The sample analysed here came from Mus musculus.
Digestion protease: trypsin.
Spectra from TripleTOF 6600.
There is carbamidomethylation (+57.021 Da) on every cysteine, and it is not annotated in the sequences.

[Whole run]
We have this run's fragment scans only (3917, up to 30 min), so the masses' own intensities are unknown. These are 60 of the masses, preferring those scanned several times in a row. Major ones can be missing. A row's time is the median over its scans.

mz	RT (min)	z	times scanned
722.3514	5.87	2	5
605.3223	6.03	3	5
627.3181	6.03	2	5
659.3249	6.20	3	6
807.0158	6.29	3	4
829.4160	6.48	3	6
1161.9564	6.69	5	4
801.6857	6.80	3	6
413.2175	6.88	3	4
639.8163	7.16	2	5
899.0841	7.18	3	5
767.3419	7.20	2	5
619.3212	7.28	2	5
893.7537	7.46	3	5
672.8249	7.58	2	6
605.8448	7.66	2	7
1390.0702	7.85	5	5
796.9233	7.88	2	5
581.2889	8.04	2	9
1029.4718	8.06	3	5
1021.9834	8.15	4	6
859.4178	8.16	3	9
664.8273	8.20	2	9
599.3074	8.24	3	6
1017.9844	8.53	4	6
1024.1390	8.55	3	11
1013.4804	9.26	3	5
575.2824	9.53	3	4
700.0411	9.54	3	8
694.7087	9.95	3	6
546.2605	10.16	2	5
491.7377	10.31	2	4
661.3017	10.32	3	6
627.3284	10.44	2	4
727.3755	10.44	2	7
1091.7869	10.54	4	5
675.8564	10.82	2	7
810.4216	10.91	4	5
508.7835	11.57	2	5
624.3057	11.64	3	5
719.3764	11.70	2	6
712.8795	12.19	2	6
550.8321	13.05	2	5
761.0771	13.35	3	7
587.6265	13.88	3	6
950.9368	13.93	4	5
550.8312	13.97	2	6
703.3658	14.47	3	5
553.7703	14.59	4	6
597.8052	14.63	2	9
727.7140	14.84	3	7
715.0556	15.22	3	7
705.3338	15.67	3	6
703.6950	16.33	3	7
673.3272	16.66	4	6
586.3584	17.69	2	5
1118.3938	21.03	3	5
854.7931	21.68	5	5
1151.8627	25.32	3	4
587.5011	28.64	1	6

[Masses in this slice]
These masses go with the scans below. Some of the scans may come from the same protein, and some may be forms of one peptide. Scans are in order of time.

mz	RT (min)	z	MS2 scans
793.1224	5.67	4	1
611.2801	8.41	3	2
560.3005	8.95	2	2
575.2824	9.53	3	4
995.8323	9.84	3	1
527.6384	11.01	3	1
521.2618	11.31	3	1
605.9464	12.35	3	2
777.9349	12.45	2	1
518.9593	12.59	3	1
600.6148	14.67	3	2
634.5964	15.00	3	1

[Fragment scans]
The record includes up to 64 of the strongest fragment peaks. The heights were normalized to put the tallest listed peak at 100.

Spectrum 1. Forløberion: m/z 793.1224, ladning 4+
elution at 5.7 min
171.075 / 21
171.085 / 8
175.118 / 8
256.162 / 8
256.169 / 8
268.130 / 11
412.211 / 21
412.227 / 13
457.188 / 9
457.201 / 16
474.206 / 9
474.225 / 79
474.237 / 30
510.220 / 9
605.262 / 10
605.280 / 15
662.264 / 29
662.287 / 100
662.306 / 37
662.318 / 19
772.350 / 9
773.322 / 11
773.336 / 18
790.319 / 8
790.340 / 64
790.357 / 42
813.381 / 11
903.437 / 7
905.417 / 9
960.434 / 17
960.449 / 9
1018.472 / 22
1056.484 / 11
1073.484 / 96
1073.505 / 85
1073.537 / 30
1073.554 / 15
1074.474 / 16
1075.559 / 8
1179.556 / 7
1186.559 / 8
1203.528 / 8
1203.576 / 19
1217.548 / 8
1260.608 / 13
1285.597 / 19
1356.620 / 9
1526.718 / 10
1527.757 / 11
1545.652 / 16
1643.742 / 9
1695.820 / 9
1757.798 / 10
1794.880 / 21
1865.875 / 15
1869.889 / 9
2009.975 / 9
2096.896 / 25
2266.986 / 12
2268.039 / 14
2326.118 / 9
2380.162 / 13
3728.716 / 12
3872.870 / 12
Fragment matches: y1 = 175.118 | internal GPP(ox) = 268.130 | y4-NH3 = 457.201 | y4 = 474.225 | y5 = 605.280 | y6 = 662.287 | y7-H2O = 772.350 | y7-NH3 = 773.322 | y7 = 790.357 | y17-NH3 2+ = 813.381 | y8 = 903.437 | y9 = 960.449 | b13-NH3 = 1018.472 | y10-NH3 = 1056.484 | y10 = 1073.505 | b15-NH3 = 1186.559 | b15 = 1203.576 | y12 = 1217.548 | b16 = 1260.608 | b23 = 1865.875 | b29 = 2380.162
Likeliest peptide: GGAGPP(ox)GPEGGKGPAGPP(ox)GPP(ox)GASGSP(ox)GLQGMP(ox)GER, very low, 35%; else another sequence or form, medium, 65%
From: Collagen alpha-1(III) chain (Col3a1, P08121), if the peptide is right

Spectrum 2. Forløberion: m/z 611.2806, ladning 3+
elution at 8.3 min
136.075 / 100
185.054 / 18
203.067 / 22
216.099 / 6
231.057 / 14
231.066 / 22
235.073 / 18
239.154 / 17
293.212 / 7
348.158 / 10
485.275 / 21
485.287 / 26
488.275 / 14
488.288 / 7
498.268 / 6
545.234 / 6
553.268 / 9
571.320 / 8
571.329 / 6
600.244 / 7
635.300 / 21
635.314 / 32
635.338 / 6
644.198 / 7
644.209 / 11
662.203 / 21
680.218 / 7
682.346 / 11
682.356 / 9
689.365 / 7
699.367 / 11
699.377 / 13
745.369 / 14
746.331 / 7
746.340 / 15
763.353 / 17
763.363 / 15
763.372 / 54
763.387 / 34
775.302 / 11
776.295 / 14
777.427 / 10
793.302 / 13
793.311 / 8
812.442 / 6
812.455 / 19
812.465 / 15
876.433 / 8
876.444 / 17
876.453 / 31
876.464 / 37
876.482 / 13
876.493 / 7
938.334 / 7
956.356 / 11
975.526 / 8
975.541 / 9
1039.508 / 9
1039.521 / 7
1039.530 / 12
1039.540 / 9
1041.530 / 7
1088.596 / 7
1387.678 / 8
Fragment matches: imm Y = 136.075 | a2 = 203.067 | b2 = 231.057 | internal SM(ox)L = 348.158 | y4 = 488.288 | y5-CH4SO = 571.320 | y5 = 635.314 | b6-H2O = 662.203 | b6 = 680.218 | y6-CH4SO = 699.377 | y6-NH3 = 746.340 | y6 = 763.372 | b7-H2O = 775.302 | b7 = 793.302 | y7-CH4SO = 812.465 | y7 = 876.464 | b8 = 956.356 | y8-CH4SO = 975.526 | y8 = 1039.521
Likeliest peptide: DDSQSM(ox)LYLQM(ox)NNLK, high, 99%
From: Anti-lipoteichoic acid heavy chain variable region (Q2VT26)

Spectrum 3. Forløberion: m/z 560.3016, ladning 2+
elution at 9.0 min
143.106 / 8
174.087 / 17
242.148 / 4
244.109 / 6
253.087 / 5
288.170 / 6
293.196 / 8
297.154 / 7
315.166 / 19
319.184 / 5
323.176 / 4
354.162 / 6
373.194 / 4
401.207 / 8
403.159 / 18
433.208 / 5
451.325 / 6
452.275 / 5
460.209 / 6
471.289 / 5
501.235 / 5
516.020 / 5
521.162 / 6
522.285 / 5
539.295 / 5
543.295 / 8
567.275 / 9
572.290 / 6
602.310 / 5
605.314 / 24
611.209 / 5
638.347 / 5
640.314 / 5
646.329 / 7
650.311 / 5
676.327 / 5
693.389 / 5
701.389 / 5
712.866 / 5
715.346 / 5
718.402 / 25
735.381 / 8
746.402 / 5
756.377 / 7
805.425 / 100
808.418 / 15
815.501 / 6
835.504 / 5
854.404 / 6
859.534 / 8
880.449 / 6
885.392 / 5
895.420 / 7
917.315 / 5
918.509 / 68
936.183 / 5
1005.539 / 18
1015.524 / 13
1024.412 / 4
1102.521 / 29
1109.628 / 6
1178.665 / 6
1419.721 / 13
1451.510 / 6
Fragment matches: a2 = 174.087 | b3-H2O = 297.154 | b3 = 315.166 | b6 = 602.310 | y5 = 605.314 | y6 = 718.402 | y7 = 805.425 | y8 = 918.509 | y9 = 1005.539
Likeliest peptide: NSLSLSEIEK, high, 98%
From: ADP-ribosylation factor-like protein 4A (Arl4a, P61213)

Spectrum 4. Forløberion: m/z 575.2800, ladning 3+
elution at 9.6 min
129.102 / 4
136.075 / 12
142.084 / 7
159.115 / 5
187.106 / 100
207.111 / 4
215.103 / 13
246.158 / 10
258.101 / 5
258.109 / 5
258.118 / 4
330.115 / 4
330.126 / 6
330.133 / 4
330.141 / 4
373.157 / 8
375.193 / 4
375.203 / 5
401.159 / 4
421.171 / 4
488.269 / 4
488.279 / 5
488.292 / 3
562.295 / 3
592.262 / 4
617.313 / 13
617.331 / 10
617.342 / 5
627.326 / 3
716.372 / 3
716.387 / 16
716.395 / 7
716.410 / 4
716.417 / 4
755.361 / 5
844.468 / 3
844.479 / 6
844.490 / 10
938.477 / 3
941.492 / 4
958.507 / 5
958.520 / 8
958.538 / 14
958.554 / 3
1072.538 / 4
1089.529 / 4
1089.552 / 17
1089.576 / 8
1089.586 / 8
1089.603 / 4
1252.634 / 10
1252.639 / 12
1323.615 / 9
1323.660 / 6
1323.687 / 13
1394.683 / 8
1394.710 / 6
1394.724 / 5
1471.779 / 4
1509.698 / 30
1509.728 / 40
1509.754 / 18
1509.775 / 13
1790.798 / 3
Fragment matches: imm Y = 136.075 | a2 = 187.106 | b2 = 215.103 | y2 = 246.158 | internal DAA = 258.109 | b3 = 330.133 | y3 = 375.203 | b4 = 401.159 | internal DAAY = 421.171 | y4 = 488.279 | y5 = 617.331 | y6 = 716.395 | y13 2+ = 755.361 | y7 = 844.490 | y8-NH3 = 941.492 | y8 = 958.538 | y9-NH3 = 1072.538 | y9 = 1089.576 | y10 = 1252.634 | y11 = 1323.660 | y12 = 1394.710 | y13 = 1509.728
Likeliest peptide: DVDAAYMNKVELEAR, high, 99%
From: Keratin, type II cytoskeletal 5 (Krt5, Q922U2) (or a close relative), a common contaminant

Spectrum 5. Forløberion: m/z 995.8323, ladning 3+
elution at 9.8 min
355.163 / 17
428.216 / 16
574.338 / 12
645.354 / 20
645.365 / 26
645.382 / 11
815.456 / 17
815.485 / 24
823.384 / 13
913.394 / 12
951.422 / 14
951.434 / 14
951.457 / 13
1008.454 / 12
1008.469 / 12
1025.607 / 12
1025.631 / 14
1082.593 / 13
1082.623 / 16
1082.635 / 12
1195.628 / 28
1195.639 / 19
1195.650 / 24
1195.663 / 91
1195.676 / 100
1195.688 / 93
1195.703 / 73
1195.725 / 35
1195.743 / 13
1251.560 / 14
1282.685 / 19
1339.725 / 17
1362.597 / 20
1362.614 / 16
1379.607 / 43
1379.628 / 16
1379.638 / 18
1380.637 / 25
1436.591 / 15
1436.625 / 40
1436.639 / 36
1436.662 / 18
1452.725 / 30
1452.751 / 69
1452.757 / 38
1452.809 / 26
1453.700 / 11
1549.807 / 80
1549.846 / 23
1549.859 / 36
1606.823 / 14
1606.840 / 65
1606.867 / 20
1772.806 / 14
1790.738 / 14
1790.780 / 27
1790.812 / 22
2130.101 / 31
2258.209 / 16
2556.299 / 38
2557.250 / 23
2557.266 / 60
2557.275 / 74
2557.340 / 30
Fragment matches: internal PP(ox)GS = 355.163 | internal P(ox)GEK = 428.216 | y6 = 574.338 | y7 = 645.365 | y9 = 815.485 | b10 = 913.394 | y11 = 1025.607 | y12 = 1082.635 | y13 = 1195.676 | b14 = 1251.560 | y15 = 1339.725 | b15-NH3 = 1362.597 | b15 = 1379.628 | b15 M+1 = 1380.637 | b16 = 1436.639 | y16 = 1452.757 | y17 = 1549.846 | y18 = 1606.867 | b20-H2O = 1772.806 | b20 = 1790.780 | y24 = 2130.101 | y25 = 2258.209 | y28 = 2557.275
Likeliest peptide: GDAGQP(ox)GEKGPP(ox)GAQGPP(ox)GSP(ox)GPLGIAGLTGAR, very low, 35%; else another sequence or form, medium, 65%
From: Collagen alpha-1(III) chain (Col3a1, P08121), if the peptide is right

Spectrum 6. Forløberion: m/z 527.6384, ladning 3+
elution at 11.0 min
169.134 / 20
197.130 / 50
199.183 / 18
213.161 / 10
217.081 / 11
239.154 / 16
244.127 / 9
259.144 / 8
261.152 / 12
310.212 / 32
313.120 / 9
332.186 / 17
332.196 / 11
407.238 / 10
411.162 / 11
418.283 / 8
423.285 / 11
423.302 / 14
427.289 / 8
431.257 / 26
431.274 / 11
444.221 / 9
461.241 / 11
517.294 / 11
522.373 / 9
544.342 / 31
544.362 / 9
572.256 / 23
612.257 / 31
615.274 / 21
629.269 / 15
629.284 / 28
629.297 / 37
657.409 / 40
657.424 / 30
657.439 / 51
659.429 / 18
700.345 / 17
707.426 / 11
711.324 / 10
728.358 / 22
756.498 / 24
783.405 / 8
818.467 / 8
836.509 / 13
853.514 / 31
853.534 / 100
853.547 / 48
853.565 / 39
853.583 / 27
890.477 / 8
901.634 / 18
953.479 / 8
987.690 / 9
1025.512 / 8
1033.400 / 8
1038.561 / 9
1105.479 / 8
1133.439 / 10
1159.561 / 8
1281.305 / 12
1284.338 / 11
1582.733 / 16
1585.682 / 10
Fragment matches: y2-NH3 = 244.127 | y2 = 261.152 | internal PVL = 310.212 | y3 = 332.196 | y4 = 431.257 | y5 = 544.342 | b5 = 572.256 | b6-NH3 = 612.257 | b6 = 629.284 | y6 = 657.424 | b7-NH3 = 711.324 | b7 = 728.358 | y7 = 756.498 | y8-NH3 = 836.509 | y8 = 853.547
Likeliest peptide: ISENQGVPVLIVANK, high, 99%
From: ADP-ribosylation factor-like protein 4A (Arl4a, P61213)

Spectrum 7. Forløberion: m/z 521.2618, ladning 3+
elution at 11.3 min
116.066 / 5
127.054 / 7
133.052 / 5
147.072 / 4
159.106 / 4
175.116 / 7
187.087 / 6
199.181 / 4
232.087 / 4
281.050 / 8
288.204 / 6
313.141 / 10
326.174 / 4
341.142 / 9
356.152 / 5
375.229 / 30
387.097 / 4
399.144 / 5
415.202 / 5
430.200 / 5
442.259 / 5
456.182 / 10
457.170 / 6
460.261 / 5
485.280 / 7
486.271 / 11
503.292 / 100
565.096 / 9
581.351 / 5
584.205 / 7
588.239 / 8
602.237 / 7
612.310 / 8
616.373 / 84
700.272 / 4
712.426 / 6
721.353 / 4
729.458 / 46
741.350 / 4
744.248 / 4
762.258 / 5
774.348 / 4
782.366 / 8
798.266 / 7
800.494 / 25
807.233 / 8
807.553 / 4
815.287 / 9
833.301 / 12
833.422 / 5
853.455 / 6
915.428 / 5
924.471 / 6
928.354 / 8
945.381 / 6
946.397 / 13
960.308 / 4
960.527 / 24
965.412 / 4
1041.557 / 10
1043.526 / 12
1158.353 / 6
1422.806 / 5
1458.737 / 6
Fragment matches: y1 = 175.116 | a3 = 232.087 | y2 = 288.204 | b4-H2O = 341.142 | y3 = 375.229 | y4-H2O = 485.280 | y4-NH3 = 486.271 | y4 = 503.292 | b6 = 602.237 | y5 = 616.373 | y6-NH3 = 712.426 | y6 = 729.458 | b7-H2O = 744.248 | b7 = 762.258 | y7 = 800.494 | b8-H2O = 815.287 | b8 = 833.301 | b9 = 946.397 | y8 = 960.527
Likeliest peptide: GDSVDQCALIQSIR, high, 99%
From: Collagen alpha-3(VI) chain (Col6a3, E9PWQ3)

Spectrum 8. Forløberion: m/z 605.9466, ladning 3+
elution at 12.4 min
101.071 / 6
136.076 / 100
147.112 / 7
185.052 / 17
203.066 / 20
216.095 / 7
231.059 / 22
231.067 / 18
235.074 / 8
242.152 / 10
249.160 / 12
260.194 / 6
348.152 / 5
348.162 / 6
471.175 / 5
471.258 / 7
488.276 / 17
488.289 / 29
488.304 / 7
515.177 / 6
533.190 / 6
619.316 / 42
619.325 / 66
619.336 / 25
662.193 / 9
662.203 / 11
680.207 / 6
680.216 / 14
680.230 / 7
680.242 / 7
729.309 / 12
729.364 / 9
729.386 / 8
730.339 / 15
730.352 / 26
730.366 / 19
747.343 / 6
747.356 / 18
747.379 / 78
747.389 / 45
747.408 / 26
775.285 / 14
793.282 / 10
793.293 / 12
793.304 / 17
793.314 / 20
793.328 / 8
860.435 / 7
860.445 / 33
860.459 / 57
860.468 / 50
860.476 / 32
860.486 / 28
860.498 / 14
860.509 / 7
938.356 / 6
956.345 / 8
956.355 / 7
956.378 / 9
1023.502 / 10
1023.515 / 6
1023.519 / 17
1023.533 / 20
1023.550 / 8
Against scan 2, this peptide measures about 16.00 Da lighter. Shared peaks include that scan's b2, b6, b7, b8 and y4. Shifted by that mass: that scan's y5 to 619.325, y6 to 747.379, y7 to 860.468, y8 to 1023.533.
Fragment matches: imm Q = 101.071 | imm Y = 136.076 | y1 = 147.112 | a2 = 203.066 | b2 = 231.059 | internal SM(ox) = 235.074 | internal LQ = 242.152 | y2 = 260.194 | internal SM(ox)L = 348.162 | y4-NH3 = 471.258 | y4 = 488.289 | b5-H2O = 515.177 | b5 = 533.190 | y5 = 619.325 | b6-H2O = 662.203 | b6 = 680.216 | b7-CH4SO = 729.309 | y6-NH3 = 730.352 | y6 = 747.379 | b7-H2O = 775.285 | b7 = 793.304 | y7 = 860.468 | b8-H2O = 938.356 | b8 = 956.378 | y8 = 1023.533
Likeliest peptide: DDSQSM(ox)LYLQMNNLK, high, 99%
From: Anti-lipoteichoic acid heavy chain variable region (Q2VT26)

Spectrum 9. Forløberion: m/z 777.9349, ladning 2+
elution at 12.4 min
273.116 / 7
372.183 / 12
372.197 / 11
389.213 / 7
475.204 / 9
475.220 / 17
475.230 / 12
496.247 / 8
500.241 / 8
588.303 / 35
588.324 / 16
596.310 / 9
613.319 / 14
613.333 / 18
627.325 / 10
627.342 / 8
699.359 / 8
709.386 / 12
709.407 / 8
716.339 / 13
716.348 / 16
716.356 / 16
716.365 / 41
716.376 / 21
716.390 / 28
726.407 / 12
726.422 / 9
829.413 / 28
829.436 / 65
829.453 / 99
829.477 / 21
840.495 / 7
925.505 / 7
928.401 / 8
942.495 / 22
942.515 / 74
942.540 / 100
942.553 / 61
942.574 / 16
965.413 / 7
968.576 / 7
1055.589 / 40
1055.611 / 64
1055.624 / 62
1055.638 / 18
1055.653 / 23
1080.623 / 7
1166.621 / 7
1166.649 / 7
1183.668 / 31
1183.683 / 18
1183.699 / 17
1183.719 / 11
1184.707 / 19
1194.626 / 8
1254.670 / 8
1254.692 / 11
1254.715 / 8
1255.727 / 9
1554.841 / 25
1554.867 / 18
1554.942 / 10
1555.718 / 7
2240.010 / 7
Fragment matches: b4 = 372.183 | y4 = 475.230 | b5 = 500.241 | y5 = 588.303 | b6-NH3 = 596.310 | b6 = 613.333 | b7-NH3 = 709.386 | y6 = 716.365 | b7 = 726.407 | y7 = 829.453 | y8-NH3 = 925.505 | y8 = 942.540 | y9 = 1055.624 | b10 = 1080.623 | y10-NH3 = 1166.649 | y10 = 1183.683 | y11 = 1254.715 | y11 M+1 = 1255.727 | precursor = 1554.867
Likeliest peptide: VSNAQLLLQIDNAR, high, 99%
From: Keratin, type I cytoskeletal 12 (Krt12, Q64291) (or a close relative), a common contaminant

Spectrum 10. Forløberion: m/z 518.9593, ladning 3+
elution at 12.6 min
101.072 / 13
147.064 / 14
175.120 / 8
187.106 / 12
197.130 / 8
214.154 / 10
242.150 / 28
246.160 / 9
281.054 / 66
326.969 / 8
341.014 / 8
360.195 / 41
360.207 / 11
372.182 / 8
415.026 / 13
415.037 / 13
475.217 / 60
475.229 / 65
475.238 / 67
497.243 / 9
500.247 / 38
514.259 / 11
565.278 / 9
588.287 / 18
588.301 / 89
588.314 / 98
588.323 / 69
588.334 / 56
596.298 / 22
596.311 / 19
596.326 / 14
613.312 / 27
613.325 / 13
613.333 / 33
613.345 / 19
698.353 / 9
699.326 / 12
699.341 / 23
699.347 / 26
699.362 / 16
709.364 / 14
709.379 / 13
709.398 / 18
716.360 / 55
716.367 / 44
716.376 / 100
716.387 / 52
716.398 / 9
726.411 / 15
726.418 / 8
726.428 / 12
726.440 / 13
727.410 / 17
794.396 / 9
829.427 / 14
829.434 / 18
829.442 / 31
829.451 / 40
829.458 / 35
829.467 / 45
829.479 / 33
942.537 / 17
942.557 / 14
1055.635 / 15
Same neutral mass as scan 9, at another charge and at about the same time. The peaks in common include that scan's b6, b7, y4, y5, y6, y7, y8 and y9.
Fragment matches: imm Q = 101.072 | y1 = 175.120 | b2 = 187.106 | y2 = 246.160 | y3 = 360.195 | b4 = 372.182 | y4 = 475.229 | b5 = 500.247 | y5 = 588.314 | b6-NH3 = 596.298 | b6 = 613.333 | y6-H2O = 698.353 | y6-NH3 = 699.341 | b7-NH3 = 709.379 | y6 = 716.367 | b7 = 726.411 | y7 = 829.451 | y8 = 942.537 | y9 = 1055.635
Likeliest peptide: VSNAQLLLQIDNAR, high, 99%
From: Keratin, type I cytoskeletal 12 (Krt12, Q64291) (or a close relative), a common contaminant

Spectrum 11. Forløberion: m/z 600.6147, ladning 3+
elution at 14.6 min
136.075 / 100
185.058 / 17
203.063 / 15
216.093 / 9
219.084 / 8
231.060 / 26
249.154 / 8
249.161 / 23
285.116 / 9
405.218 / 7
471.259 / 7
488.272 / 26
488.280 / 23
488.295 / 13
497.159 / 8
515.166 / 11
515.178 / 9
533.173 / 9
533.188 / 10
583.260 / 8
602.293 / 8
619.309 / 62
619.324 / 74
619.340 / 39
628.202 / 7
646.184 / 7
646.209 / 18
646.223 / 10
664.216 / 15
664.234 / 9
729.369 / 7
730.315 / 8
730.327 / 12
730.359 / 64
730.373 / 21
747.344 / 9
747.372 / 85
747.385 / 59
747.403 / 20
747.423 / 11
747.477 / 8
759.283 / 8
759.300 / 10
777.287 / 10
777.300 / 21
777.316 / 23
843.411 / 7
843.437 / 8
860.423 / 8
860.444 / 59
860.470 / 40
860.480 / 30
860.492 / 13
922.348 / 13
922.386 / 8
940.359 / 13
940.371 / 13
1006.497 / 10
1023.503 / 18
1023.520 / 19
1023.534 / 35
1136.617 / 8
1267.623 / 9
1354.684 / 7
Against scan 8, this peptide measures about 16.00 Da lighter. Recurring here: scan 8's b2, b5, y4, y5, y6, y7 and y8. Moved by the same mass: that scan's b6 to 664.216, b7 to 777.316, b8 to 940.371.
Fragment matches: imm Y = 136.075 | a2 = 203.063 | b2 = 231.060 | y4-NH3 = 471.259 | y4 = 488.280 | b5-H2O = 515.178 | b5 = 533.188 | y5-NH3 = 602.293 | y5 = 619.324 | b6-H2O = 646.209 | b6 = 664.216 | y6-NH3 = 730.359 | y6 = 747.385 | b7-H2O = 759.300 | b7 = 777.316 | y7-NH3 = 843.437 | y7 = 860.470 | b8-H2O = 922.348 | b8 = 940.371 | y8-NH3 = 1006.497 | y8 = 1023.534 | y9 = 1136.617 | y11 = 1354.684
Likeliest peptide: DDSQSMLYLQMNNLK, high, 99%
From: Anti-lipoteichoic acid heavy chain variable region (Q2VT26)

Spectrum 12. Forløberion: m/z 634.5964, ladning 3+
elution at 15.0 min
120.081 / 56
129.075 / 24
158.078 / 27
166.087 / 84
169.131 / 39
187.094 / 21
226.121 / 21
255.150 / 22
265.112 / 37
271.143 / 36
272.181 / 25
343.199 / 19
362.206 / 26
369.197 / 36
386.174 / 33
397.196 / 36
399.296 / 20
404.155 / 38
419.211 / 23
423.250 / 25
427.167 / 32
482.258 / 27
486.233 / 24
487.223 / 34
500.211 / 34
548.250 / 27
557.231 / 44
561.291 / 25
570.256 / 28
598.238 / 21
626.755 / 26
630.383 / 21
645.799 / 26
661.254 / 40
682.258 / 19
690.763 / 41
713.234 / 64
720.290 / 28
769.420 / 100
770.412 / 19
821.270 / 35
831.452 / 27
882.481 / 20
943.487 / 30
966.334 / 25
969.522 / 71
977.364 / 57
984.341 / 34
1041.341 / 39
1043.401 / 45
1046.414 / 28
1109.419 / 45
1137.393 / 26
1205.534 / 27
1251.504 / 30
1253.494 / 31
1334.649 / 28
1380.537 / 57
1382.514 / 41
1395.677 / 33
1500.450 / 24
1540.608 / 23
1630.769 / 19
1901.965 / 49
Fragment matches: imm F = 120.081 | y1 = 166.087 | b2-H2O = 226.121 | y3 = 362.206 | b3 = 404.155 | y12 3+ = 500.211 | b5 = 661.254 | b11-NH3 2+ = 682.258 | b11 2+ = 690.763 | b6 = 821.270 | b7-H2O = 966.334 | b7 = 984.341 | b8 = 1041.341 | b10 = 1251.504 | b11 = 1380.537
Likeliest peptide: DKCPCCYGPLECPVF, high, 99%
From: Collagen alpha-3(VI) chain (Col6a3, E9PWQ3)

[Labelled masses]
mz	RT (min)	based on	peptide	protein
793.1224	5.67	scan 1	GGAGPP(ox)GPEGGKGPAGPP(ox)GPP(ox)GASGSP(ox)GLQGMP(ox)GER (only a guess)	Col3a1, if the peptide is right
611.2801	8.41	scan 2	DDSQSM(ox)LYLQM(ox)NNLK	Anti-lipoteichoic acid heavy chain variable region (Q2VT26)
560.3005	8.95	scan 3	NSLSLSEIEK	Arl4a
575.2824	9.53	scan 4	DVDAAYMNKVELEAR	Krt5 (or a close relative), a contaminant
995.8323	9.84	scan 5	GDAGQP(ox)GEKGPP(ox)GAQGPP(ox)GSP(ox)GPLGIAGLTGAR (only a guess)	Col3a1, if the peptide is right
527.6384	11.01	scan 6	ISENQGVPVLIVANK	Arl4a
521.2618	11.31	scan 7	GDSVDQCALIQSIR	Col6a3
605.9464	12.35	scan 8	DDSQSM(ox)LYLQMNNLK	Anti-lipoteichoic acid heavy chain variable region (Q2VT26)
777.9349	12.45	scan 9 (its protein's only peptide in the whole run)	VSNAQLLLQIDNAR	Krt12 (or a close relative), a contaminant (rests on one peptide)
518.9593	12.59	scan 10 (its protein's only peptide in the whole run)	VSNAQLLLQIDNAR	Krt12 (or a close relative), a contaminant (rests on one peptide)
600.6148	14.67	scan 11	DDSQSMLYLQMNNLK	Anti-lipoteichoic acid heavy chain variable region (Q2VT26)
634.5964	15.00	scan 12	DKCPCCYGPLECPVF	Col6a3

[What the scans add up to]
- Scans 3 and 6: 2 peptides of ADP-ribosylation factor-like protein 4A (Arl4a, P61213). These scans cover residues 121-135 and 140-149 of its 200 residues.
- Scans 7 and 12: 2 peptides of Collagen alpha-3(VI) chain (Col6a3, E9PWQ3). These scans cover residues 2368-2396 of its 3284 residues.